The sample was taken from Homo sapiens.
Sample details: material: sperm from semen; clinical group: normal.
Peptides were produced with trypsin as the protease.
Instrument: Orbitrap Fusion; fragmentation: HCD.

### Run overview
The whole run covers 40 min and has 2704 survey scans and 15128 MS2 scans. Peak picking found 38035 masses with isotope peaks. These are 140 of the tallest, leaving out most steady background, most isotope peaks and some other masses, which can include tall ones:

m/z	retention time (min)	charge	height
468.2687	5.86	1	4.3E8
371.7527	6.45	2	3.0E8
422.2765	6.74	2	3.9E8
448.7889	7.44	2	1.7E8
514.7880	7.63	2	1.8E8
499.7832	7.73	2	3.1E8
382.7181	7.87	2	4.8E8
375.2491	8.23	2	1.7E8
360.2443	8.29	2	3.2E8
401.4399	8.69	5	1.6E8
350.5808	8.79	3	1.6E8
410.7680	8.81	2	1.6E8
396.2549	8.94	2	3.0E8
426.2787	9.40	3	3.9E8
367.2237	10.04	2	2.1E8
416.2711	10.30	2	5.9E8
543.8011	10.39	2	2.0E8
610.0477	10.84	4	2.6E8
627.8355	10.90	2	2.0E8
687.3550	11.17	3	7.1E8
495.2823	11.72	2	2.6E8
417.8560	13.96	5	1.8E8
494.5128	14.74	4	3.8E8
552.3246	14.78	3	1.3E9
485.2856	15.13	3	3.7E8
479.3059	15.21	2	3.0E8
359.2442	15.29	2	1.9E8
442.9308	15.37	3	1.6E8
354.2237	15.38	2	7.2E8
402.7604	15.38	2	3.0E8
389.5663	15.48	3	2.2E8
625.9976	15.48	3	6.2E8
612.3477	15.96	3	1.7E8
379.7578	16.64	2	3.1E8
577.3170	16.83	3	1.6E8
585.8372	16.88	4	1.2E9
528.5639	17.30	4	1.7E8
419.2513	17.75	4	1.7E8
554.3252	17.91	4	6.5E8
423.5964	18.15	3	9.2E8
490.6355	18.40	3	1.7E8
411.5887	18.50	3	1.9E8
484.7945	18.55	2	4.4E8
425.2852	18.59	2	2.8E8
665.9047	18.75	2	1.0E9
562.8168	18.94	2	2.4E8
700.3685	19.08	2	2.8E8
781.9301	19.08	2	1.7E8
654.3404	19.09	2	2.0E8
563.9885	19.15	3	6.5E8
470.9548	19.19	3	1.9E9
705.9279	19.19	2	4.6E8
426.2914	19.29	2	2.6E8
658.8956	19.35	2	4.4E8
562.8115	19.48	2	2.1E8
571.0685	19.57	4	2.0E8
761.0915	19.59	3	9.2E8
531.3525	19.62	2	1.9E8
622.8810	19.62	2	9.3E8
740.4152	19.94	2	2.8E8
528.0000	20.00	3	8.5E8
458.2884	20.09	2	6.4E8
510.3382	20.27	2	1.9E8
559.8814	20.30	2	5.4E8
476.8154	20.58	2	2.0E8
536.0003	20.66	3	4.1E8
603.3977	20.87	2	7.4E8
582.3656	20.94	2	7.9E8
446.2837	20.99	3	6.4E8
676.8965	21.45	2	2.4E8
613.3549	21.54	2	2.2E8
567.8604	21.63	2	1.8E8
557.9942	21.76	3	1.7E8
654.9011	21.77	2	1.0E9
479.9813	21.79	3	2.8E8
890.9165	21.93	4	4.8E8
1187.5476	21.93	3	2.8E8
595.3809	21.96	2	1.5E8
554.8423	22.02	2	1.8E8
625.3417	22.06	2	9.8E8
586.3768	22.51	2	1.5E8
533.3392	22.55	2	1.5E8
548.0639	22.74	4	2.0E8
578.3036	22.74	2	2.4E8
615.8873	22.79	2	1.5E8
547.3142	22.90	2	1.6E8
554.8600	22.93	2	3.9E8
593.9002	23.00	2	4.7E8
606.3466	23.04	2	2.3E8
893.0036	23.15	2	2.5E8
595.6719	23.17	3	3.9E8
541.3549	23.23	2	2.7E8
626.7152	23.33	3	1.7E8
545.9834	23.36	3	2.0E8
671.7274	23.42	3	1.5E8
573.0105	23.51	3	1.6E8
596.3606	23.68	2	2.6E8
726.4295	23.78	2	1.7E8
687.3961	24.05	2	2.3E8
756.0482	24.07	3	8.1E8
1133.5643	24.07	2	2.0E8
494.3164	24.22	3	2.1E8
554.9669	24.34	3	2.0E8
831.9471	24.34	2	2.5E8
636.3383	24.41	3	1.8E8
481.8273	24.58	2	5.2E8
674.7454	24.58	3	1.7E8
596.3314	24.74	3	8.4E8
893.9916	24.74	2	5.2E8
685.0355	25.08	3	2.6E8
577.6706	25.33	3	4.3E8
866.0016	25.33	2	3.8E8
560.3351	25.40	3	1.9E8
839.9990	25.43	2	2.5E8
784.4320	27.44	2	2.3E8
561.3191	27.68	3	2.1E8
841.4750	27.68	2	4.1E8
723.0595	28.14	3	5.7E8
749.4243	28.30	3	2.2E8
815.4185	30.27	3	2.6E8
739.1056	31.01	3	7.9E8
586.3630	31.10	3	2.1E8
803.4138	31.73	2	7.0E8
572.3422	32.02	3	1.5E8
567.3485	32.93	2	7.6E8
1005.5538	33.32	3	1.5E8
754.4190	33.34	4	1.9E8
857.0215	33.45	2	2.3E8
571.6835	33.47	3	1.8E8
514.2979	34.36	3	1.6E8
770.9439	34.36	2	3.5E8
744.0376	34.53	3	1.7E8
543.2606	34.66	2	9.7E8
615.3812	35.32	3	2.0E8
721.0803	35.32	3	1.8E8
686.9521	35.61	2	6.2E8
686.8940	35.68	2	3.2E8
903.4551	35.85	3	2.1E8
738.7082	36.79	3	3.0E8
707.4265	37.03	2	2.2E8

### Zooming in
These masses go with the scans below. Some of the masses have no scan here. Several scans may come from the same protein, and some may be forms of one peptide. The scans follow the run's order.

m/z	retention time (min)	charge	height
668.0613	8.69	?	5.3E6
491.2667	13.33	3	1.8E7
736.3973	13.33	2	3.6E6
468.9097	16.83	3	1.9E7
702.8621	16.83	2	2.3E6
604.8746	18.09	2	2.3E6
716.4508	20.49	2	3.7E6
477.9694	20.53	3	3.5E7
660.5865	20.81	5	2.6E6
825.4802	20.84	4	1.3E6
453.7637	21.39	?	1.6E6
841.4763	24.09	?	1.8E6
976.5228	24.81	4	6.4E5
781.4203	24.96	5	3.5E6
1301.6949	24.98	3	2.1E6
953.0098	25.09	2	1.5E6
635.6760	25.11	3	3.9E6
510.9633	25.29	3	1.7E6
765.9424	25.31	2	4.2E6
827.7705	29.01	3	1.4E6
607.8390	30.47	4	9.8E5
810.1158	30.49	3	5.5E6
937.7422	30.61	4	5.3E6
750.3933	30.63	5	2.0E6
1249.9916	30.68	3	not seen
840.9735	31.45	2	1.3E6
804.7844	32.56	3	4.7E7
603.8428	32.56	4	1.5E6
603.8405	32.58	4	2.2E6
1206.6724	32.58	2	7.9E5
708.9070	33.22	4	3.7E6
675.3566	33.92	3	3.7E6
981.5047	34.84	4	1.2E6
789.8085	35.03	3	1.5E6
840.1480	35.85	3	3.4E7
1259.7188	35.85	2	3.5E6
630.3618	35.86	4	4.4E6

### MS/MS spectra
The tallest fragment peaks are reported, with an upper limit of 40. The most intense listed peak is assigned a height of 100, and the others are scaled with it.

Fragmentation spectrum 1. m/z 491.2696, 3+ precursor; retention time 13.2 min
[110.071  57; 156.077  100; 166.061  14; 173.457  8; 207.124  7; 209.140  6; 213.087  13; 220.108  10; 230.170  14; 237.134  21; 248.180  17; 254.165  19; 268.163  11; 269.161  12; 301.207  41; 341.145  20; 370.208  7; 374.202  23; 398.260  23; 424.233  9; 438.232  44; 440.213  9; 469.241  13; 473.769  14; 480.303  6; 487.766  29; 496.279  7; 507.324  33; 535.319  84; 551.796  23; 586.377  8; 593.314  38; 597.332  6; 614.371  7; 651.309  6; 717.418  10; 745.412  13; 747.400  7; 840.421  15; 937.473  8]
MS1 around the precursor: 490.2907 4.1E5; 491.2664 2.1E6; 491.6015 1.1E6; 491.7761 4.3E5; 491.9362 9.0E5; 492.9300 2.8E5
Ranked matches:
* [+229.1629]-APHPDQVQTLH, probability 0.90
Source protein: Leucine-rich repeat-containing protein 37B (LRRC37B, Q96QE4)
Annotation: Imm-H at 110.07, y1 at 156.08, int(PD) at 213.09, intact tag at 230.17, b3++ at 268.16, y2 at 269.16, b1 at 301.21, int(PDQ) at 341.15, y3 at 370.21, b5++ at 374.20, b2 at 398.26, b6++ at 438.23, int(PDQV) at 440.21, y8++ at 469.24, b7++ at 487.77, a3 at 507.32, b3 at 535.32, b8++ at 551.80, b9-H2O++ at 593.31, y5 at 597.33, b5 at 747.40, y7 at 840.42, y8 at 937.47

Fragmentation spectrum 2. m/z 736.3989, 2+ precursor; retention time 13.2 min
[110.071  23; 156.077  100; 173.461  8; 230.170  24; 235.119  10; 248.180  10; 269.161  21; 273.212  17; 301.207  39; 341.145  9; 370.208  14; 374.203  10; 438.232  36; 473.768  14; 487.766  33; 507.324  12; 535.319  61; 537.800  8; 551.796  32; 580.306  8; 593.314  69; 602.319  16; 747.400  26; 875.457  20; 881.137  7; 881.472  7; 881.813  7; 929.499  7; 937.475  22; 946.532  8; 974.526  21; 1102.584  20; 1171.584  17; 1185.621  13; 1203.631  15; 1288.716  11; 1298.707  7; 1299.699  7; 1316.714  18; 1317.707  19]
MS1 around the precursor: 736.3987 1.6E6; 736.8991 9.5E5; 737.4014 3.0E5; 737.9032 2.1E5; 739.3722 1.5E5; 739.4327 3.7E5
The same neutral mass as scan 1, at another charge and at about the same time. The peaks in common include scan 1's b5++, b6++, b7++, b8++, y1, y2, y3 and y8.
Ranked matches:
* [+229.1629]-APHPDQVQTLH, probability 0.99
Source protein: Leucine-rich repeat-containing protein 37B (LRRC37B, Q96QE4)
Annotation: Imm-H at 110.07, y1 at 156.08, intact tag at 230.17, int(PH) at 235.12, y2 at 269.16, a1 at 273.21, b1 at 301.21, int(PDQ) at 341.15, y3 at 370.21, b5++ at 374.20, b6++ at 438.23, b7++ at 487.77, a3 at 507.32, b3 at 535.32, b8++ at 551.80, y5-NH3 at 580.31, b9-H2O++ at 593.31, b9++ at 602.32, b5 at 747.40, b6 at 875.46, y8 at 937.48, a7 at 946.53, b7 at 974.53, b8 at 1102.58, y10 at 1171.58, b9-H2O at 1185.62, b9 at 1203.63, a10 at 1288.72, b10-H2O at 1298.71, b10-NH3 at 1299.70, b10 at 1316.71, b10 iso1 at 1317.71

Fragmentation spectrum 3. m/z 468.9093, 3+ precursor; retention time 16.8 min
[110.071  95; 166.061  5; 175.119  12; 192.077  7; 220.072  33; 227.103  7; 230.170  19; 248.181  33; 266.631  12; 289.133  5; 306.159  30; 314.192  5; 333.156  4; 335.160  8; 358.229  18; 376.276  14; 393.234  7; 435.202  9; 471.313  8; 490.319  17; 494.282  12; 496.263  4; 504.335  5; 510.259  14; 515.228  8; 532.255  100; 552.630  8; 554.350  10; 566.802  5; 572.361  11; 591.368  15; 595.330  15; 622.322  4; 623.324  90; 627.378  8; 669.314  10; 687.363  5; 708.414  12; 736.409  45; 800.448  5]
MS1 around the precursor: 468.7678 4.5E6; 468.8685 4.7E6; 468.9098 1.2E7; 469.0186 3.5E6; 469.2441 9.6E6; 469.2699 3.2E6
Ranked matches:
* [+229.1629]-YTEIHPEMR, probability 0.99
Source protein: ADP-ribosyl cyclase/cyclic ADP-ribose hydrolase 1 (CD38, P28907)
Annotation: Imm-H at 110.07, y1 at 175.12, int(PE) at 227.10, intact tag at 230.17, y4++ at 266.63, y2-NH3 at 289.13, y2 at 306.16, y5++ at 335.16, b1 at 393.23, y3 at 435.20, b2 at 494.28, y4-NH3 at 515.23, y4 at 532.26, a3 at 595.33, b3 at 623.32, y5 at 669.31, a4 at 708.41, b4 at 736.41

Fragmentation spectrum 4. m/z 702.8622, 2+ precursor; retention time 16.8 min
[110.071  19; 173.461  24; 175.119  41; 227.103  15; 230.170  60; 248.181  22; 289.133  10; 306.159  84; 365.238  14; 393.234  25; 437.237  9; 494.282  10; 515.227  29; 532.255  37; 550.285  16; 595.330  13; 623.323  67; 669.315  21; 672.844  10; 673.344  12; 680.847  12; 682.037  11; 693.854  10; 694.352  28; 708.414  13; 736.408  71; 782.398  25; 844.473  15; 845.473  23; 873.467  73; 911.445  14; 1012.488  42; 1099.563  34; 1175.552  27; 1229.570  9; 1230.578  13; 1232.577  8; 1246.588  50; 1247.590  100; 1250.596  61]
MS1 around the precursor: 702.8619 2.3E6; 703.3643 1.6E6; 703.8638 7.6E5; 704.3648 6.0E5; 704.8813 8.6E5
Same neutral mass as scan 3, at another charge and at about the same time. Recurring here: that scan's b1, b2, b3, b4, y1, y2, y4 and y5.
Ranked matches:
* [+229.1629]-YTEIHPEMR, probability 0.99
Source protein: ADP-ribosyl cyclase/cyclic ADP-ribose hydrolase 1 (CD38, P28907)
Annotation: Imm-H at 110.07, y1 at 175.12, int(PE) at 227.10, intact tag at 230.17, y2-NH3 at 289.13, y2 at 306.16, a1 at 365.24, b1 at 393.23, b5++ at 437.24, b2 at 494.28, y4-NH3 at 515.23, y4 at 532.26, b7++ at 550.29, a3 at 595.33, b3 at 623.32, y5 at 669.32, prec-H2O++ at 693.85, prec-NH3++ at 694.35, a4 at 708.41, b4 at 736.41, y6 at 782.40, a5 at 845.47, b5 at 873.47, y7 at 911.45, y8 at 1012.49, b7 at 1099.56

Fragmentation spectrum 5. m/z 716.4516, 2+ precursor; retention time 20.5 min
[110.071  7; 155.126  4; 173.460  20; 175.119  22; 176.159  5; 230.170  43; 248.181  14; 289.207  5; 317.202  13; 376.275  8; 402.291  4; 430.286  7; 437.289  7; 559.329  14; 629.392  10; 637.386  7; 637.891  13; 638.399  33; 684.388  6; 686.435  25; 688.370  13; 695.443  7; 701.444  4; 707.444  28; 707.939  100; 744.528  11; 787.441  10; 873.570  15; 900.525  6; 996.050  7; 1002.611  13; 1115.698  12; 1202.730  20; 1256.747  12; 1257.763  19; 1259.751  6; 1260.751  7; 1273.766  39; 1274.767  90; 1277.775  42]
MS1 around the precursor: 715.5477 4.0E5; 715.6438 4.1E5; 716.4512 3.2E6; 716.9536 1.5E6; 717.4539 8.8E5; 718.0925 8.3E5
Ranked matches:
* [+229.1629]-SIEEVIK[+229.1629]R, probability 0.99
Source protein: Retinaldehyde dehydrogenase 3 (ALDH1A3, P47895)
Annotation: y1 at 175.12, intact tag at 230.17, a1 at 289.21, b1 at 317.20, a2 at 402.29, b2 at 430.29, y5++ at 437.29, b3 at 559.33, b7++ at 629.39, b4 at 688.37, prec-H2O++ at 707.44, prec-NH3++ at 707.94, y4 at 744.53, b5 at 787.44, y5 at 873.57, b6 at 900.53, y6 at 1002.61, y7 at 1115.70

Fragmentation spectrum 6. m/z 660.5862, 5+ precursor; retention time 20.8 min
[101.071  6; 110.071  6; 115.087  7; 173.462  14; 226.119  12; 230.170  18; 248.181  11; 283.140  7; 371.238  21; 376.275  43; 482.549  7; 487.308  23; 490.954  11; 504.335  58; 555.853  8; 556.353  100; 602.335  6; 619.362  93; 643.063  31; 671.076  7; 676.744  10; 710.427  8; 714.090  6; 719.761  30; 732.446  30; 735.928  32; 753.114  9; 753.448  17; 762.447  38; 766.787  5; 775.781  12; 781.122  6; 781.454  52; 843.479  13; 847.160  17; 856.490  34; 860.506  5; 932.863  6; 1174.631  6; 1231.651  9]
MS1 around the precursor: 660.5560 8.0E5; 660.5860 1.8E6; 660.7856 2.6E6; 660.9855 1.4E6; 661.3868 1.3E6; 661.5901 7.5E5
Ranked matches:
* [+229.1629]-K[+229.1629]RPVGDPFDVK[+229.1629]TEQGPQIDQK[+229.1629], probability 0.99
Source protein: Retinaldehyde dehydrogenase 3 (ALDH1A3, P47895)
Annotation: Imm-Q at 101.07, int(PQ) at 226.12, intact tag at 230.17, int(QGP) at 283.14, b6+++ at 371.24, y1 at 376.28, y2-NH3 at 487.31, b9+++ at 490.95, y2 at 504.34, b6++ at 556.35, y3-NH3 at 602.34, y3 at 619.36, b11+++ at 643.06, b12+++ at 676.74, b13+++ at 719.76, y4 at 732.45, b9++ at 735.93, b14+++ at 762.45, b15+++ at 781.45, y5-NH3 at 843.48, b17+++ at 856.49, y5 at 860.51

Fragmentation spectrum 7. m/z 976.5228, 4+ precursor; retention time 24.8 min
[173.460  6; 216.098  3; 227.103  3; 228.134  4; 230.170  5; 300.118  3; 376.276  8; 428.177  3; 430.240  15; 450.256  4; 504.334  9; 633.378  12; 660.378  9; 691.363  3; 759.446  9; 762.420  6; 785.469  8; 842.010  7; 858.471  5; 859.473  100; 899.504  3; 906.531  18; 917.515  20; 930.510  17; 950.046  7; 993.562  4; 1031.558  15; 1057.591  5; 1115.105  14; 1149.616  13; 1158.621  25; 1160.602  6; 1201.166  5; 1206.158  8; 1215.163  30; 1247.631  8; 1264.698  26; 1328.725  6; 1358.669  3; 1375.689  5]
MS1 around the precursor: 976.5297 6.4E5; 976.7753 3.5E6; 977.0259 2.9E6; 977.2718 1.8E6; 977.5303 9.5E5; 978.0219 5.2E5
Ranked matches:
* [+229.1629]-SLTEVTGPPTK[+229.1629]LESSQDSLVQSETAPEEQK[+229.1629], probability 0.99
Source protein: Leucine-rich repeat-containing protein 37B (LRRC37B, Q96QE4)
Annotation: int(SQ) at 216.10, int(PE) at 227.10, int(VQ) at 228.13, intact tag at 230.17, y1 at 376.28, y5++ at 430.24, y2 at 504.33, y3 at 633.38, b4 at 660.38, b5 at 759.45, y4 at 762.42, b11++ at 785.47, b12++ at 842.01, y5 at 859.47, b7-H2O at 899.50, b13++ at 906.53, b7 at 917.52, y6 at 930.51, b14++ at 950.05, b15++ at 993.56, y7 at 1031.56, b16++ at 1057.59, b17++ at 1115.11, b18-H2O++ at 1149.62, b18++ at 1158.62, y8 at 1160.60, b19-H2O++ at 1206.16, b19++ at 1215.16, y9 at 1247.63, b20++ at 1264.70, b21++ at 1328.73, y10-NH3 at 1358.67, y10 at 1375.69

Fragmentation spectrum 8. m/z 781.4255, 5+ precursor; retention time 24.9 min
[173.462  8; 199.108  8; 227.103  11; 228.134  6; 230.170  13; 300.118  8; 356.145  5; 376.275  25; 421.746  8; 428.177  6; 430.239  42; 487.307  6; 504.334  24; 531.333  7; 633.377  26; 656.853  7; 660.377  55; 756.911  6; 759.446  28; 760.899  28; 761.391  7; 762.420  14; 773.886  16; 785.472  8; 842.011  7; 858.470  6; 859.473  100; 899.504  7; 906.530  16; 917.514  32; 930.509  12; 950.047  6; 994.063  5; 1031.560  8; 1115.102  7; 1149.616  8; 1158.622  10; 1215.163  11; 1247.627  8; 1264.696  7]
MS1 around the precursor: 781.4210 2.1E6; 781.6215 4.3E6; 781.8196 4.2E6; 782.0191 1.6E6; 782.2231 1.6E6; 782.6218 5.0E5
The same neutral mass as scan 7, in a different charge state and at about the same time. Shared peaks include that scan's y2, y3, y4, y5, y5++, y6, y7 and y9.
Ranked matches:
* [+229.1629]-SLTEVTGPPTK[+229.1629]LESSQDSLVQSETAPEEQK[+229.1629], probability 0.90
Source protein: Leucine-rich repeat-containing protein 37B (LRRC37B, Q96QE4)
Annotation: int(PT) at 199.11, int(PE) at 227.10, int(VQ) at 228.13, intact tag at 230.17, int(PEE) at 356.15, y1 at 376.28, y5++ at 430.24, y2-NH3 at 487.31, y2 at 504.33, b3 at 531.33, y3 at 633.38, b4 at 660.38, b5 at 759.45, y4 at 762.42, b11++ at 785.47, b12++ at 842.01, y5 at 859.47, b7-H2O at 899.50, b13++ at 906.53, b7 at 917.51, y6 at 930.51, b14++ at 950.05, y7 at 1031.56, b17++ at 1115.10, b18-H2O++ at 1149.62, b18++ at 1158.62, b19++ at 1215.16, y9 at 1247.63, b20++ at 1264.70

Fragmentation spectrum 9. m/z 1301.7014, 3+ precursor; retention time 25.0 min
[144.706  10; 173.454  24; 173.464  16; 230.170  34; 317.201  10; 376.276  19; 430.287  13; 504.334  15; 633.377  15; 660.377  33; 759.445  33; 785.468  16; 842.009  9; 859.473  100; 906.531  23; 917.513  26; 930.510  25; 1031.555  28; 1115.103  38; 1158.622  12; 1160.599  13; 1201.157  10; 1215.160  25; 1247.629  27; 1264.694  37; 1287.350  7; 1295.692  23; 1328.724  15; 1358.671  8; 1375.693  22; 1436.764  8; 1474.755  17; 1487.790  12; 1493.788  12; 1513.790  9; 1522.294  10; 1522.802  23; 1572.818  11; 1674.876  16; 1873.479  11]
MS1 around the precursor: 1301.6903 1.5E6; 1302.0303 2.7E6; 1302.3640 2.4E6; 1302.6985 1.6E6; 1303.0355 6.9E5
Same neutral mass as scan 8, in a different charge state and at about the same time. Recurring here: that scan's b20++, y1, y2, y3, y5, y6, y7 and y9.
Ranked matches:
* [+229.1629]-SLTEVTGPPTK[+229.1629]LESSQDSLVQSETAPEEQK[+229.1629], probability 0.99
Source protein: Leucine-rich repeat-containing protein 37B (LRRC37B, Q96QE4)
Annotation: intact tag at 230.17, b1 at 317.20, y1 at 376.28, b2 at 430.29, y2 at 504.33, y3 at 633.38, b4 at 660.38, b5 at 759.45, b11++ at 785.47, b12++ at 842.01, y5 at 859.47, b13++ at 906.53, b7 at 917.51, y6 at 930.51, y7 at 1031.56, b17++ at 1115.10, b18++ at 1158.62, y8 at 1160.60, b19++ at 1215.16, y9 at 1247.63, b20++ at 1264.69, prec-H2O+++ at 1295.69, b21++ at 1328.72, y10-NH3 at 1358.67, y10 at 1375.69, b23++ at 1436.76, y11 at 1474.76, y23++ at 1493.79, b25-H2O++ at 1513.79, y24++ at 1522.29, b25++ at 1522.80, y25++ at 1572.82, y13 at 1674.88

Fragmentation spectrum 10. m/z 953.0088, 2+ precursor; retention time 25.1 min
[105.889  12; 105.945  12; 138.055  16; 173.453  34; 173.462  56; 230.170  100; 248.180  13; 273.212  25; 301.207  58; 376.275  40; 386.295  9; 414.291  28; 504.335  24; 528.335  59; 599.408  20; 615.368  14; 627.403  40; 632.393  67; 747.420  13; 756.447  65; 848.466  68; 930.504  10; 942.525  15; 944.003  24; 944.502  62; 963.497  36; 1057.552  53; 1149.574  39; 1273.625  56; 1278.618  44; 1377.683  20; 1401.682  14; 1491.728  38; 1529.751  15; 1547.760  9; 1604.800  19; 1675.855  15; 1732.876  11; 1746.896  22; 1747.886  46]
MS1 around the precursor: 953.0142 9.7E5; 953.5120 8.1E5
Ranked matches:
* [+229.1629]-ALNVEWDTDQQK[+229.1629], probability 0.99
Source protein: Leucine-rich repeat-containing protein 37B (LRRC37B, Q96QE4)
Annotation: intact tag at 230.17, a1 at 273.21, b1 at 301.21, y1 at 376.28, a2 at 386.30, b2 at 414.29, y2 at 504.34, b3 at 528.34, a4 at 599.41, y3-NH3 at 615.37, b4 at 627.40, y3 at 632.39, y4 at 747.42, b5 at 756.45, y5 at 848.47, b6 at 942.53, prec-H2O++ at 944.00, prec-NH3++ at 944.50, y6 at 963.50, b7 at 1057.55, y7 at 1149.57, b9 at 1273.63, y8 at 1278.62, y9 at 1377.68, b10 at 1401.68, y10 at 1491.73, b11 at 1529.75, y11 at 1604.80

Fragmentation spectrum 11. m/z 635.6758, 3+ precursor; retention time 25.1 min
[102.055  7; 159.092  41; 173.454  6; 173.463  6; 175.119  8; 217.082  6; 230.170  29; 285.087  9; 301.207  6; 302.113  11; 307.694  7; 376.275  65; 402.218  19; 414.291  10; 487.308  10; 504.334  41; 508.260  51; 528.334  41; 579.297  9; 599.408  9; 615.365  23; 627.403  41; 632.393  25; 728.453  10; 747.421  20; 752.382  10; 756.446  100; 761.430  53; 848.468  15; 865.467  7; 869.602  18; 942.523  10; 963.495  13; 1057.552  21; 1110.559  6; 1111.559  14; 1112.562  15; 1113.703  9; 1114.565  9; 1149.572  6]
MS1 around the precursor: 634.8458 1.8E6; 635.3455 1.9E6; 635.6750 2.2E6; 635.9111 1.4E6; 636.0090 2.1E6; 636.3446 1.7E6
The same neutral mass as scan 10, at another charge and at about the same time. Shared peaks include scan 10's b7, y1, y2, y3, y4, y5, y6 and y7.
Ranked matches:
* [+229.1629]-ALNVEWDTDQQK[+229.1629], probability 0.99
Source protein: Leucine-rich repeat-containing protein 37B (LRRC37B, Q96QE4)
Annotation: Imm-E at 102.06, Imm-W at 159.09, int(DT) at 217.08, intact tag at 230.17, b1 at 301.21, int(WD) at 302.11, y1 at 376.28, b2 at 414.29, y2-NH3 at 487.31, y2 at 504.33, b3 at 528.33, a4 at 599.41, y3-NH3 at 615.37, b4 at 627.40, y3 at 632.39, a5 at 728.45, y4 at 747.42, b5 at 756.45, y5 at 848.47, b6 at 942.52, y6 at 963.50, b7 at 1057.55, y7 at 1149.57

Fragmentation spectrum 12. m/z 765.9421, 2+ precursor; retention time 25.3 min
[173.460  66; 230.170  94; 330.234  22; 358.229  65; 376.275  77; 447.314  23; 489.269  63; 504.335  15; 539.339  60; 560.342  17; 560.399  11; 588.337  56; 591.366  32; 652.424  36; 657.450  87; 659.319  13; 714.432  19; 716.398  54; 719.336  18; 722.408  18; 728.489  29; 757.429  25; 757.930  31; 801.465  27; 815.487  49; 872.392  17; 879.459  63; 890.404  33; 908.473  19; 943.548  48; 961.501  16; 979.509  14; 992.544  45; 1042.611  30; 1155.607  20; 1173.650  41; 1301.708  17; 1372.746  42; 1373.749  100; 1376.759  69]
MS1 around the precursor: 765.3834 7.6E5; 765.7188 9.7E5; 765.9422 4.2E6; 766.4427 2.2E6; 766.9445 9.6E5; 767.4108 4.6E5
Ranked matches:
* [+229.1629]-QMVQYIYK[+229.1629], probability 0.99
Source protein: Tumor necrosis factor ligand superfamily member 10 (TNFSF10, P50591)
Annotation: intact tag at 230.17, a1 at 330.23, b1 at 358.23, y1 at 376.28, b2 at 489.27, y2 at 539.34, a3 at 560.34, b3 at 588.34, y3 at 652.42, b4 at 716.40, prec-NH3++ at 757.43, prec-NH3++ iso1 at 757.93, y4 at 815.49, b5 at 879.46, y5 at 943.55, b6 at 992.54, y6 at 1042.61, b7 at 1155.61, y7 at 1173.65

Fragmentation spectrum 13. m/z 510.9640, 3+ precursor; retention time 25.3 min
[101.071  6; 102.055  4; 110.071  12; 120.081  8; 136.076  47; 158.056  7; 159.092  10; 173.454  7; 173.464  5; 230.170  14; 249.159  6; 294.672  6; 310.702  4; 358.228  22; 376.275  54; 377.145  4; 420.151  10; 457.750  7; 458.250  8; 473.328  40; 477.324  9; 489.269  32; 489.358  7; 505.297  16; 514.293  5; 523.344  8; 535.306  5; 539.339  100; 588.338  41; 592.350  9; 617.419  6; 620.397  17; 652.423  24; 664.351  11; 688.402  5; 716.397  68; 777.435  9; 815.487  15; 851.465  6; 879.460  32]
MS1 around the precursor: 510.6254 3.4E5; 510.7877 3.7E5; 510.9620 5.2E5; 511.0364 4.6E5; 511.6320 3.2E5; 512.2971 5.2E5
Same neutral mass as scan 12, in a different charge state and at about the same time. Recurring here: that scan's b2, b3, b4, b5, y1, y2, y3 and y4.
Ranked matches:
* [+229.1629]-QMVQYIYK[+229.1629], probability 0.99
Source protein: Tumor necrosis factor ligand superfamily member 10 (TNFSF10, P50591)
Annotation: Imm-Q at 101.07, Imm-Y at 136.08, intact tag at 230.17, b1 at 358.23, y1 at 376.28, b2 at 489.27, y2 at 539.34, b3 at 588.34, y3 at 652.42, a4 at 688.40, b4 at 716.40, y4 at 815.49, a5 at 851.47, b5 at 879.46

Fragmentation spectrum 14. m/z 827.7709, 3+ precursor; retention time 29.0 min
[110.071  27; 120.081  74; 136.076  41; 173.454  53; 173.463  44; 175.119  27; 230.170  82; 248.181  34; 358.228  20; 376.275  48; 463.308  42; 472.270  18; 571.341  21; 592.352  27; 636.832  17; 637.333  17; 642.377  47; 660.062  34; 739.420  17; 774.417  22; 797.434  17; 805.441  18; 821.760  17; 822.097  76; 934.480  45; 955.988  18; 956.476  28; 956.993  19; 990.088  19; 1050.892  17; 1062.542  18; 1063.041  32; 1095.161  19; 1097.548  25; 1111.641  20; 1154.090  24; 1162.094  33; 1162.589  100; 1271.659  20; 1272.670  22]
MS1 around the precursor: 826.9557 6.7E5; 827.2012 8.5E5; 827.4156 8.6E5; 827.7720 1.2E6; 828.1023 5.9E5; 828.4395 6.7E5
Ranked matches:
* [+229.1629]-QNVAYEYLC[+57.0215]HLEEAK[+229.1629]R, probability 0.99
Source protein: Ras GTPase-activating-like protein IQGAP1 (IQGAP1, P46940)
Annotation: Imm-H at 110.07, Imm-Y at 136.08, y1 at 175.12, intact tag at 230.17, b1 at 358.23, b2 at 472.27, b3 at 571.34, b4 at 642.38, y10++ at 774.42, b5 at 805.44, prec-H2O+++ at 821.76, prec-NH3+++ at 822.10, b6 at 934.48, y13++ at 955.99, y15++ at 1062.54, y15++ iso1 at 1063.04, b7 at 1097.55, y7 at 1111.64, b15++ at 1154.09, y8 at 1271.66, y8 iso1 at 1272.67

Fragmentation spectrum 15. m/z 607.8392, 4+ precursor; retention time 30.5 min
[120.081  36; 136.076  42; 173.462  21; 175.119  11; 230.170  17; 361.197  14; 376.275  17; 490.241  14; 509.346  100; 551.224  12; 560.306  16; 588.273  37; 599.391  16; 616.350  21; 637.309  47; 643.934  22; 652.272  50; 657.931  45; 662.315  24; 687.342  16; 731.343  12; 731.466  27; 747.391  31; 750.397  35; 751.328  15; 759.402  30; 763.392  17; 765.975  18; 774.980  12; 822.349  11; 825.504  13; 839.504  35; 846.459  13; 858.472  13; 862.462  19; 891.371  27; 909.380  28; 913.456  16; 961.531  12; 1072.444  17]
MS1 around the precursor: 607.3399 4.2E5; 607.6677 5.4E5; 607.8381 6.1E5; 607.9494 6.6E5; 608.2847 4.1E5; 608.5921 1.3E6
Ranked matches:
* [+229.1629]-GLFIK[+229.1629]PTVFSEVTDNM[+15.9949]R, probability 0.99
Source protein: Retinaldehyde dehydrogenase 3 (ALDH1A3, P47895)
Annotation: Imm-F at 120.08, y1 at 175.12, intact tag at 230.17, b5++ at 509.35, y4 at 551.22, y5-CH4SO at 588.27, b7-H2O++ at 599.39, y5 at 652.27, b8++ at 657.93, y6-CH4SO at 687.34, b9++ at 731.47, b10-H2O++ at 765.98, b10++ at 774.98, b11++ at 839.50
Likely also present: [+229.1629]-AMGAAQVVVTDLSATR [z=3] - b4 at 560.31, b6 at 759.40, y7 at 763.39, b7 at 858.47, y8 at 862.46, y9 at 961.53

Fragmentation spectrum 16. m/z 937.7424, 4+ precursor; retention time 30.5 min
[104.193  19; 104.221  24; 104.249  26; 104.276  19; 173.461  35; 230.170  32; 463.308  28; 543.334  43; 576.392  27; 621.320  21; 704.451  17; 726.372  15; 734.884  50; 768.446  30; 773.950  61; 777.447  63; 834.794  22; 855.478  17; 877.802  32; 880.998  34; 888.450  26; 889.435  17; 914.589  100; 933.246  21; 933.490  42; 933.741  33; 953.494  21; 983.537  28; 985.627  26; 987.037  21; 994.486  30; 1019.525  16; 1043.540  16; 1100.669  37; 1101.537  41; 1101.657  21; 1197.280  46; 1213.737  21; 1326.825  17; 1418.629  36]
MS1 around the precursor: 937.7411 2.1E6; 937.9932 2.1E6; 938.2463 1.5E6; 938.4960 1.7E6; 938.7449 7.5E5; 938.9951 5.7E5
Ranked matches:
* [+229.1629]-EQIC[+57.0215]EVEEGDK[+229.1629]PDVDK[+229.1629]AVEAAQVAFQR, probability 0.90
Source protein: Retinaldehyde dehydrogenase 3 (ALDH1A3, P47895)
Annotation: intact tag at 230.17, y12++ at 773.95, y17+++ at 777.45, y19+++ at 834.79, int(PDVDK[+229.1629]A) at 855.48, y20+++ at 877.80, y14++ at 881.00, b11++ at 888.45, b5 at 889.44, prec-H2O++++ at 933.25, prec-NH3++++ at 933.49, prec-NH3++++ iso1 at 933.74, b19+++ at 953.49, y16++ at 987.04, b13++ at 994.49, y9 at 1019.53, b22+++ at 1043.54, b15++ at 1101.54, b10 at 1418.63

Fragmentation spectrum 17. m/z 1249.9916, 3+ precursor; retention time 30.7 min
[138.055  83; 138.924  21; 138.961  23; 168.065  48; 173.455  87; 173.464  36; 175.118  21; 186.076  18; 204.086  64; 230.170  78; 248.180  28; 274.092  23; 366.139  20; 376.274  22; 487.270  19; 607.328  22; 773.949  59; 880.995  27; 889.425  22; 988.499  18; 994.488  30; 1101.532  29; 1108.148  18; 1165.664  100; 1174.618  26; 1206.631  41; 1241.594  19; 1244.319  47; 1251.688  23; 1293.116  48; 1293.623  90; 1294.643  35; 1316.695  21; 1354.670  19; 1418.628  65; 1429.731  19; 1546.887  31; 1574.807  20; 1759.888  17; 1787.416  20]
Same neutral mass as scan 16, at another charge and at about the same time. Shared peaks include that scan's b5, b10, b13++, b15++, y12++ and y14++.
Ranked matches:
* [+229.1629]-EQIC[+57.0215]EVEEGDK[+229.1629]PDVDK[+229.1629]AVEAAQVAFQR, probability 0.90
Source protein: Retinaldehyde dehydrogenase 3 (ALDH1A3, P47895)
Annotation: y1 at 175.12, intact tag at 230.17, b2 at 487.27, y12++ at 773.95, y14++ at 881.00, b5 at 889.43, b6 at 988.50, b13++ at 994.49, b15++ at 1101.53, y17++ at 1165.66, prec-NH3+++ at 1244.32, y19++ at 1251.69, b10 at 1418.63, b19++ at 1429.73, y12 at 1546.89, y24++ at 1574.81, b26++ at 1787.42

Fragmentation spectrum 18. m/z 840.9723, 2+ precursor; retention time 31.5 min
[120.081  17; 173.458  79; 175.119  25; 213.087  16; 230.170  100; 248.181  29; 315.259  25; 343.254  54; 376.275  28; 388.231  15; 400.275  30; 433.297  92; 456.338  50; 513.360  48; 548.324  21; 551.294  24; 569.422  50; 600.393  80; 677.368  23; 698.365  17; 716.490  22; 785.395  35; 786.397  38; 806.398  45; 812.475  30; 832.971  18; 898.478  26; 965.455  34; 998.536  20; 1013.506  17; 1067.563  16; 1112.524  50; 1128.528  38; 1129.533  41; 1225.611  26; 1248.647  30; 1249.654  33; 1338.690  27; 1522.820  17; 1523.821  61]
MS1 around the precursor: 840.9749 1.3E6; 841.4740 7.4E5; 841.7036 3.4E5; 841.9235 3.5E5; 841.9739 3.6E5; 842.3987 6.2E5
Ranked matches:
* [+229.1629]-LLLFC[+57.0215]QEDGK[+229.1629], probability 0.99
Source protein: Tripartite motif-containing protein 5 (TRIM5, Q9C035)
Annotation: Imm-F at 120.08, intact tag at 230.17, a1 at 315.26, b1 at 343.25, y1 at 376.28, y2 at 433.30, b2 at 456.34, y3 at 548.32, b3 at 569.42, y4 at 677.37, b4 at 716.49, y6 at 965.46, y7 at 1112.52, y8 at 1225.61, b8 at 1248.65, b8 iso1 at 1249.65, y9 at 1338.69

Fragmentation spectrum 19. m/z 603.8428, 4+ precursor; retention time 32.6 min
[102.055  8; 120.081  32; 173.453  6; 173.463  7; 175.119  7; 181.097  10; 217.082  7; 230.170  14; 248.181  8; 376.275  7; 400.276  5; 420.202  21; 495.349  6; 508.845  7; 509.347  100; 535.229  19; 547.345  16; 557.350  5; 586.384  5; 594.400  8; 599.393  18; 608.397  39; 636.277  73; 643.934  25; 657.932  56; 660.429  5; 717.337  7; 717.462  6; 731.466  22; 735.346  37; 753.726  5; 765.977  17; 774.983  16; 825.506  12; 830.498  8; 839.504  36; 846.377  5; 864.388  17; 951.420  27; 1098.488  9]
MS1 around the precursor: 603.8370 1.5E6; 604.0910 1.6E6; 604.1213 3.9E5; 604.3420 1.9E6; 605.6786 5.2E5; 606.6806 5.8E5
Compared with scan 15, this peptide measures about 15.99 Da lighter. The peaks in common include that scan's b5++, b8++, b9++, b10++, b11++ and y1. Moved by the same mass: scan 15's y4 to 535.23, y5 to 636.28.
Ranked matches:
* [+229.1629]-GLFIK[+229.1629]PTVFSEVTDNMR, probability 0.99
Source protein: Retinaldehyde dehydrogenase 3 (ALDH1A3, P47895)
Annotation: Imm-E at 102.06, Imm-F at 120.08, y1 at 175.12, int(SE) at 217.08, intact tag at 230.17, b2 at 400.28, y3 at 420.20, b5++ at 509.35, y4 at 535.23, b3 at 547.35, b7-H2O++ at 599.39, b7++ at 608.40, y5 at 636.28, b8++ at 657.93, b4 at 660.43, y6-H2O at 717.34, b9++ at 731.47, y6 at 735.35, b10-H2O++ at 765.98, b10++ at 774.98, b11-H2O++ at 830.50, b11++ at 839.50, y7-H2O at 846.38, y7 at 864.39, y8 at 951.42, y9 at 1098.49

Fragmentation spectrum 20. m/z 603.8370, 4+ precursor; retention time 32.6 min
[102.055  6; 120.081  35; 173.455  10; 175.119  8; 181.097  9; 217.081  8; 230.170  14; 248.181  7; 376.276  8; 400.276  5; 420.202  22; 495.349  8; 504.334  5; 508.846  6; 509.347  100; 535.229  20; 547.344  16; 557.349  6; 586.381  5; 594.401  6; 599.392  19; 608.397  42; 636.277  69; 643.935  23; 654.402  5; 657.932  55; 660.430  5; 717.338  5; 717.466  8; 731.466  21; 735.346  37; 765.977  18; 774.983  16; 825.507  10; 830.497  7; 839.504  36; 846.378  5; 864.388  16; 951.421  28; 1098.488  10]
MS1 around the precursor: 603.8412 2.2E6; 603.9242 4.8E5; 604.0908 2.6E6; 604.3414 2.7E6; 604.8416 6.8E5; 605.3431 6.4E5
Same precursor as scan 19 and at about the same time. Shared peaks include that scan's y1, y3, y4, y5, y6, y7, y8 and y9.
Ranked matches:
* [+229.1629]-GLFIK[+229.1629]PTVFSEVTDNMR, probability 0.99
Source protein: Retinaldehyde dehydrogenase 3 (ALDH1A3, P47895)
Annotation: Imm-E at 102.06, Imm-F at 120.08, y1 at 175.12, int(SE) at 217.08, intact tag at 230.17, b2 at 400.28, y3 at 420.20, b5++ at 509.35, y4 at 535.23, b3 at 547.34, b7-H2O++ at 599.39, b7++ at 608.40, y5 at 636.28, b8++ at 657.93, b4 at 660.43, y6-H2O at 717.34, b9++ at 731.47, y6 at 735.35, b10-H2O++ at 765.98, b10++ at 774.98, b11-H2O++ at 830.50, b11++ at 839.50, y7-H2O at 846.38, y7 at 864.39, y8 at 951.42, y9 at 1098.49

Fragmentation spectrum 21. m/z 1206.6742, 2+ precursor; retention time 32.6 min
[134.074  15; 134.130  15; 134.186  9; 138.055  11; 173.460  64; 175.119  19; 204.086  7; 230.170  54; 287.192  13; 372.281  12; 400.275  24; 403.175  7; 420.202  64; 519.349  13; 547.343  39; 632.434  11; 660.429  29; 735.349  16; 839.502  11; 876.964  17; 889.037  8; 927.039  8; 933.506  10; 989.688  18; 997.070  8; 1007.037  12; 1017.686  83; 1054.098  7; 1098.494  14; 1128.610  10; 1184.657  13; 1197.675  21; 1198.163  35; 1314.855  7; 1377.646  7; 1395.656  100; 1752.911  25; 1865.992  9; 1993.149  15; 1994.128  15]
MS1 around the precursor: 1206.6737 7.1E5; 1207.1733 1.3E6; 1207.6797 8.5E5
The same neutral mass as scan 19, in a different charge state and at about the same time. The peaks in common include that scan's b2, b3, b4, b11++, y1, y3, y6 and y9.
Ranked matches:
* [+229.1629]-GLFIK[+229.1629]PTVFSEVTDNMR, probability 0.99
Source protein: Retinaldehyde dehydrogenase 3 (ALDH1A3, P47895)
Annotation: y1 at 175.12, intact tag at 230.17, b1 at 287.19, a2 at 372.28, b2 at 400.28, y3-NH3 at 403.18, y3 at 420.20, a3 at 519.35, b3 at 547.34, a4 at 632.43, b4 at 660.43, y6 at 735.35, b11++ at 839.50, y13++ at 876.96, b12++ at 889.04, y14++ at 933.51, a5 at 989.69, b14++ at 997.07, y15++ at 1007.04, b5 at 1017.69, b15++ at 1054.10, y9 at 1098.49, prec-H2O++ at 1197.68, prec-NH3++ at 1198.16, b8 at 1314.86, y12-H2O at 1377.65, y12 at 1395.66, y13 at 1752.91, y14 at 1865.99, b14 at 1993.15

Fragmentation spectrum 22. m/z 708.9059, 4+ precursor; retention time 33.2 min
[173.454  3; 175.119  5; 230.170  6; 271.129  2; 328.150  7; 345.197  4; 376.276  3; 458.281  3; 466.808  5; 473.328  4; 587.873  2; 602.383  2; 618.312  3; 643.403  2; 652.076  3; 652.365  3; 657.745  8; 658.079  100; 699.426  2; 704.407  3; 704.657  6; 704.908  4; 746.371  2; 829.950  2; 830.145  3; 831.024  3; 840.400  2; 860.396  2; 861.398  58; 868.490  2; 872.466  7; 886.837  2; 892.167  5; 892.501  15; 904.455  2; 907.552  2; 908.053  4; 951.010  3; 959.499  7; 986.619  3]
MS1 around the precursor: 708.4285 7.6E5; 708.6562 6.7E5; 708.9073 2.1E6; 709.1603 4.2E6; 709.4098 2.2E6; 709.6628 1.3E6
Ranked matches:
* [+229.1629]-DLC[+57.0215]QDPTIK[+229.1629]ELESIISK[+229.1629]R, probability 0.99
Source protein: ADP-ribosyl cyclase/cyclic ADP-ribose hydrolase 1 (CD38, P28907)
Annotation: y1 at 175.12, intact tag at 230.17, b1 at 345.20, b2 at 458.28, y6++ at 466.81, y8++ at 587.87, y3-NH3 at 602.38, b3 at 618.31, y13+++ at 658.08, prec-H2O++++ at 704.41, prec-NH3++++ at 704.66, prec-NH3++++ iso1 at 704.91, b4 at 746.37, b10++ at 829.95, y17+++ at 830.15, y10++ at 831.02, b5 at 861.40, b17+++ at 886.84, b12++ at 951.01, y13++ at 986.62

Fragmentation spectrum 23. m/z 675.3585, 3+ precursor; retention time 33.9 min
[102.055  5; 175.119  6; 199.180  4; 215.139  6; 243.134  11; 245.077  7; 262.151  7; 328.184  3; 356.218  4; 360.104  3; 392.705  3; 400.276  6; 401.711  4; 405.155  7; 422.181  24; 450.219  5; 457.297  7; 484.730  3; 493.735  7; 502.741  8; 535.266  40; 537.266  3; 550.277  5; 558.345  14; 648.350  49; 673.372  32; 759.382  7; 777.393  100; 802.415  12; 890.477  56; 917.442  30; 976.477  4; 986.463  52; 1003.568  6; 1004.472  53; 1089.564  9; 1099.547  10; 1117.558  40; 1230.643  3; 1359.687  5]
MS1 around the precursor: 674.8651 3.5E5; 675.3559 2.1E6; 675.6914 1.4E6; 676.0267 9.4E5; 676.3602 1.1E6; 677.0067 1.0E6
Ranked matches: unassigned

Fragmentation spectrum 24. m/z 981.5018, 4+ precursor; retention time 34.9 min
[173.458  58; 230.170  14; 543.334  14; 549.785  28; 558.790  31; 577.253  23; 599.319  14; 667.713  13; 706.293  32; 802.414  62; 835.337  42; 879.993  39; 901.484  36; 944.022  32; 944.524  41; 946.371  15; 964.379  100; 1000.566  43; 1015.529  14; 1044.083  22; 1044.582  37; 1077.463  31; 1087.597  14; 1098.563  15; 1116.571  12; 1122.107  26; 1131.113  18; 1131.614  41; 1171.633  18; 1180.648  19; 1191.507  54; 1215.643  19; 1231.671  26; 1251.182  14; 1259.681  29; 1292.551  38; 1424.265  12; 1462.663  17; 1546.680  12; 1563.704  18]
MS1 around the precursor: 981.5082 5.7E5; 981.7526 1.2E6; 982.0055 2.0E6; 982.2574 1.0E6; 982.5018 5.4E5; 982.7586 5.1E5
Ranked matches:
* [+229.1629]-ALESGDVNTVWK[+229.1629]QLSSSVTGLTNIEEENC[+57.0215]QR, probability 0.99
Source protein: Ras GTPase-activating-like protein IQGAP1 (IQGAP1, P46940)
Annotation: intact tag at 230.17, b3 at 543.33, y4 at 577.25, y5 at 706.29, b6 at 802.41, y6 at 835.34, b12++ at 879.99, b7 at 901.48, b13++ at 944.02, b13++ iso1 at 944.52, y7-H2O at 946.37, y7 at 964.38, b14++ at 1000.57, b8 at 1015.53, b15++ at 1044.08, b15++ iso1 at 1044.58, y8 at 1077.46, b16++ at 1087.60, b9 at 1116.57, b17-H2O++ at 1122.11, b17++ at 1131.11, b17++ iso1 at 1131.61, b18-H2O++ at 1171.63, b18++ at 1180.65, y9 at 1191.51, b10 at 1215.64, b20++ at 1259.68, y10 at 1292.55, y12 at 1462.66, y13-NH3 at 1546.68, y13 at 1563.70

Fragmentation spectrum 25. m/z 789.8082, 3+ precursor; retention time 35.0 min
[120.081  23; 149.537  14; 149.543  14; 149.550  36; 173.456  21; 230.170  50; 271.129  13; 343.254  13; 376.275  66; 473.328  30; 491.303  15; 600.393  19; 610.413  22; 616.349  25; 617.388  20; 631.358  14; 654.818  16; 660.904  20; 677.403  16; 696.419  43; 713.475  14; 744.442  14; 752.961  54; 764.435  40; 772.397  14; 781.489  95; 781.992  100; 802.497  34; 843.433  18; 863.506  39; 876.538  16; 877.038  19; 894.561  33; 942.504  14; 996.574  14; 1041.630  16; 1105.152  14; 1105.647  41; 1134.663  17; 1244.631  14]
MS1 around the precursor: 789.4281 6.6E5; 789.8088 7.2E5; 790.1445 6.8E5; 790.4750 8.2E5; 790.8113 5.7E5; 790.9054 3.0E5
Ranked matches:
* [+229.1629]-AVTDK[+229.1629]FLSAIVSSVDK[+229.1629], probability 0.99
Source protein: Ras GTPase-activating-like protein IQGAP1 (IQGAP1, P46940)
Annotation: Imm-F at 120.08, intact tag at 230.17, y1 at 376.28, a3 at 473.33, y2 at 491.30, b4 at 616.35, b7++ at 617.39, b8++ at 660.90, y4 at 677.40, b9++ at 696.42, b10-NH3++ at 744.44, b10++ at 752.96, y5 at 764.44, b11++ at 802.50, y6 at 863.51, y12++ at 876.54, y12++ iso1 at 877.04, b15++ at 996.57, y9 at 1134.66

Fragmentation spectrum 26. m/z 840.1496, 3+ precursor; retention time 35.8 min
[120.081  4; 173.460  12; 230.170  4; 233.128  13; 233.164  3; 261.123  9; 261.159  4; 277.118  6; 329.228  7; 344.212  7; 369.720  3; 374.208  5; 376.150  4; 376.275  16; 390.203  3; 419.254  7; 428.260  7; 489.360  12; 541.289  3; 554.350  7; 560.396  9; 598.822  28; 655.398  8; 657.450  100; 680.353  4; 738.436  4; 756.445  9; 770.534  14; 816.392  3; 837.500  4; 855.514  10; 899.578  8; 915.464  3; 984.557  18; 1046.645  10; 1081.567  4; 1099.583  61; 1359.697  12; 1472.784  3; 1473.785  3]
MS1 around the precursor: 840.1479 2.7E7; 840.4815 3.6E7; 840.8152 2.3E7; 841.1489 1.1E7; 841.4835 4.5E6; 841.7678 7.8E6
Ranked matches:
* [+229.1629]-NPLTTVEDPYLFELPALK[+229.1629], probability 0.99
Source protein: Leucine-rich repeat-containing protein 37B (LRRC37B, Q96QE4)
Annotation: Imm-F at 120.08, intact tag at 230.17, int(PY-CO) at 233.13, int(LF-CO) at 233.16, int(PY) at 261.12, int(LF) at 261.16, int(FE) at 277.12, y4++ at 329.23, b1 at 344.21, int(PYL) at 374.21, int(DPY) at 376.15, y1 at 376.28, int(LFE) at 390.20, y2 at 489.36, b3 at 554.35, y3 at 560.40, b4 at 655.40, y4 at 657.45, b5-H2O at 738.44, b5 at 756.45, y5 at 770.53, b6-H2O at 837.50, b6 at 855.51, y6 at 899.58, b7 at 984.56, y7 at 1046.65, b8-H2O at 1081.57, b8 at 1099.58, b10 at 1359.70, b11 at 1472.78, b11 iso1 at 1473.79

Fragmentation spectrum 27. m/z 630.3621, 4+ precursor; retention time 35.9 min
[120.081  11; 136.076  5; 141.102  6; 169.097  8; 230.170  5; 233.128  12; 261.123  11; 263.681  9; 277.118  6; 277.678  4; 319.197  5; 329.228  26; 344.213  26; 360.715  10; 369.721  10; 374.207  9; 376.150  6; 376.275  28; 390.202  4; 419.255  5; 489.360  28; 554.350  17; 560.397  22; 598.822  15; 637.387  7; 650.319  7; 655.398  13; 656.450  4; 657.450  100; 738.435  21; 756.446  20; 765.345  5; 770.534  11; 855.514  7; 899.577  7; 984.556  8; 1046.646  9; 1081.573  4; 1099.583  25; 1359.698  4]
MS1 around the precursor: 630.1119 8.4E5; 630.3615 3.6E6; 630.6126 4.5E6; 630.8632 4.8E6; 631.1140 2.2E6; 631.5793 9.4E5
Same neutral mass as scan 26, in a different charge state and at about the same time. The peaks in common include that scan's y1, y2, y3, y4, y4++, y5, y6 and y7.
Ranked matches:
* [+229.1629]-NPLTTVEDPYLFELPALK[+229.1629], probability 0.99
Source protein: Leucine-rich repeat-containing protein 37B (LRRC37B, Q96QE4)
Annotation: Imm-F at 120.08, Imm-Y at 136.08, int(PA-CO) at 141.10, int(PA) at 169.10, intact tag at 230.17, int(PY-CO) at 233.13, int(PY) at 261.12, int(FE) at 277.12, y4++ at 329.23, b1 at 344.21, int(PYL) at 374.21, int(DPY) at 376.15, y1 at 376.28, int(LFE) at 390.20, y2 at 489.36, b3 at 554.35, y3 at 560.40, b4-H2O at 637.39, int(PYLFE) at 650.32, b4 at 655.40, y4 at 657.45, b5-H2O at 738.44, b5 at 756.45, y5 at 770.53, b6 at 855.51, y6 at 899.58, b7 at 984.56, y7 at 1046.65, b8-H2O at 1081.57, b8 at 1099.58, b10 at 1359.70

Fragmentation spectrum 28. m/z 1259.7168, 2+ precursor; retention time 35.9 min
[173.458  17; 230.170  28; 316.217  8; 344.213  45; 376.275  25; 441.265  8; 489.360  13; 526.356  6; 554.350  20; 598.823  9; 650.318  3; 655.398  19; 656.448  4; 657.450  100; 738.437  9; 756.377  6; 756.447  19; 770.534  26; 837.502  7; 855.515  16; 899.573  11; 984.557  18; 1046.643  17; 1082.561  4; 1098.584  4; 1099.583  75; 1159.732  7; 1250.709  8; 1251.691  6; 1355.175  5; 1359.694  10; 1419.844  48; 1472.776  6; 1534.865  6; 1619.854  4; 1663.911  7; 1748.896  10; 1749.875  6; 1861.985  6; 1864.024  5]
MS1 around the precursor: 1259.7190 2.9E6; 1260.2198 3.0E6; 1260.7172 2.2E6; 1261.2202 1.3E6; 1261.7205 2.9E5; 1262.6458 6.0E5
The same neutral mass as scan 27, in a different charge state and at about the same time. The peaks in common include scan 27's b8, b10, y1, y2, y4, y5, y6 and y7.
Ranked matches:
* [+229.1629]-NPLTTVEDPYLFELPALK[+229.1629], probability 0.99
Source protein: Leucine-rich repeat-containing protein 37B (LRRC37B, Q96QE4)
Annotation: intact tag at 230.17, a1 at 316.22, b1 at 344.21, y1 at 376.28, b2 at 441.27, y2 at 489.36, a3 at 526.36, b3 at 554.35, int(PYLFE) at 650.32, b4 at 655.40, y4 at 657.45, b5-H2O at 738.44, b5 at 756.45, y5 at 770.53, b6-H2O at 837.50, b6 at 855.52, y6 at 899.57, b7 at 984.56, y7 at 1046.64, b8-NH3 at 1082.56, b8 at 1099.58, y8 at 1159.73, prec-H2O++ at 1250.71, b10 at 1359.69, y10 at 1419.84, b11 at 1472.78, y11 at 1534.87, b12 at 1619.85, y12 at 1663.91, b13 at 1748.90, b14 at 1861.99, y14 at 1864.02

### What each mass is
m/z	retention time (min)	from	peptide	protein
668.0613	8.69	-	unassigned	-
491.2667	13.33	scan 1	[+229.1629]-APHPDQVQTLH	LRRC37B
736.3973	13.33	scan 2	[+229.1629]-APHPDQVQTLH	LRRC37B
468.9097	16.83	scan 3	[+229.1629]-YTEIHPEMR	CD38
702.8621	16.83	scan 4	[+229.1629]-YTEIHPEMR	CD38
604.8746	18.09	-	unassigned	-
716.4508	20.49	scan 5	[+229.1629]-SIEEVIK[+229.1629]R	ALDH1A3
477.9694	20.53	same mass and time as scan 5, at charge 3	[+229.1629]-SIEEVIK[+229.1629]R	ALDH1A3
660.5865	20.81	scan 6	[+229.1629]-K[+229.1629]RPVGDPFDVK[+229.1629]TEQGPQIDQK[+229.1629]	ALDH1A3
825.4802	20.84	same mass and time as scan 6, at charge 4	[+229.1629]-K[+229.1629]RPVGDPFDVK[+229.1629]TEQGPQIDQK[+229.1629]	ALDH1A3
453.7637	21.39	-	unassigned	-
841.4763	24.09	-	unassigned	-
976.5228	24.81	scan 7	[+229.1629]-SLTEVTGPPTK[+229.1629]LESSQDSLVQSETAPEEQK[+229.1629]	LRRC37B
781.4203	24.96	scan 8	[+229.1629]-SLTEVTGPPTK[+229.1629]LESSQDSLVQSETAPEEQK[+229.1629]	LRRC37B
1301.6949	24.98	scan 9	[+229.1629]-SLTEVTGPPTK[+229.1629]LESSQDSLVQSETAPEEQK[+229.1629]	LRRC37B
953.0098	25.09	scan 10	[+229.1629]-ALNVEWDTDQQK[+229.1629]	LRRC37B
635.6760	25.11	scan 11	[+229.1629]-ALNVEWDTDQQK[+229.1629]	LRRC37B
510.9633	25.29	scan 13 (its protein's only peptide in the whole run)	[+229.1629]-QMVQYIYK[+229.1629]	TNFSF10 (rests on one peptide)
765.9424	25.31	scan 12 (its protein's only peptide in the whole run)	[+229.1629]-QMVQYIYK[+229.1629]	TNFSF10 (rests on one peptide)
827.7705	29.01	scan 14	[+229.1629]-QNVAYEYLC[+57.0215]HLEEAK[+229.1629]R	IQGAP1
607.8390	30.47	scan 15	[+229.1629]-GLFIK[+229.1629]PTVFSEVTDNM[+15.9949]R	ALDH1A3
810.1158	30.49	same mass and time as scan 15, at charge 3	[+229.1629]-GLFIK[+229.1629]PTVFSEVTDNM[+15.9949]R	ALDH1A3
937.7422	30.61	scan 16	[+229.1629]-EQIC[+57.0215]EVEEGDK[+229.1629]PDVDK[+229.1629]AVEAAQVAFQR	ALDH1A3
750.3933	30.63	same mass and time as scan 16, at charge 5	[+229.1629]-EQIC[+57.0215]EVEEGDK[+229.1629]PDVDK[+229.1629]AVEAAQVAFQR	ALDH1A3
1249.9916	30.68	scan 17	[+229.1629]-EQIC[+57.0215]EVEEGDK[+229.1629]PDVDK[+229.1629]AVEAAQVAFQR	ALDH1A3
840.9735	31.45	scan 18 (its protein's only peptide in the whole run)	[+229.1629]-LLLFC[+57.0215]QEDGK[+229.1629]	TRIM5 (rests on one peptide)
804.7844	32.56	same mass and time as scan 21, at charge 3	[+229.1629]-GLFIK[+229.1629]PTVFSEVTDNMR	ALDH1A3
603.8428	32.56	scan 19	[+229.1629]-GLFIK[+229.1629]PTVFSEVTDNMR	ALDH1A3
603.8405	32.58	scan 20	[+229.1629]-GLFIK[+229.1629]PTVFSEVTDNMR	ALDH1A3
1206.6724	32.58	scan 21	[+229.1629]-GLFIK[+229.1629]PTVFSEVTDNMR	ALDH1A3
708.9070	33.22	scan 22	[+229.1629]-DLC[+57.0215]QDPTIK[+229.1629]ELESIISK[+229.1629]R	CD38
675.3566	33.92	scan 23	unassigned	-
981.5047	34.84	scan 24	[+229.1629]-ALESGDVNTVWK[+229.1629]QLSSSVTGLTNIEEENC[+57.0215]QR	IQGAP1
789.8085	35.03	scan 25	[+229.1629]-AVTDK[+229.1629]FLSAIVSSVDK[+229.1629]	IQGAP1
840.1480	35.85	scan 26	[+229.1629]-NPLTTVEDPYLFELPALK[+229.1629]	LRRC37B
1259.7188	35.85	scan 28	[+229.1629]-NPLTTVEDPYLFELPALK[+229.1629]	LRRC37B
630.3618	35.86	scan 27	[+229.1629]-NPLTTVEDPYLFELPALK[+229.1629]	LRRC37B

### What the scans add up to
- Scans 1, 2, 7, 8, 9, 10, 11, 26, 27 and 28: 4 peptides of Leucine-rich repeat-containing protein 37B (LRRC37B, Q96QE4). These scans cover residues 472-482, 484-513, 664-681 and 861-872 of its 947 residues.
- Scans 3, 4 and 22: 2 peptides of ADP-ribosyl cyclase/cyclic ADP-ribose hydrolase 1 (CD38, P28907). These scans cover residues 70-78 and 252-269 of its 300 residues.
- Scans 5, 6, 15, 16, 17, 19, 20 and 21: 4 peptides of Retinaldehyde dehydrogenase 3 (ALDH1A3, P47895). These scans cover residues 58-84, 340-360, 390-406 and 424-431 of its 512 residues.
- Scans 14, 24 and 25: 3 peptides of Ras GTPase-activating-like protein IQGAP1 (IQGAP1, P46940). These scans cover residues 37-52, 466-496 and 1140-1155 of its 1657 residues.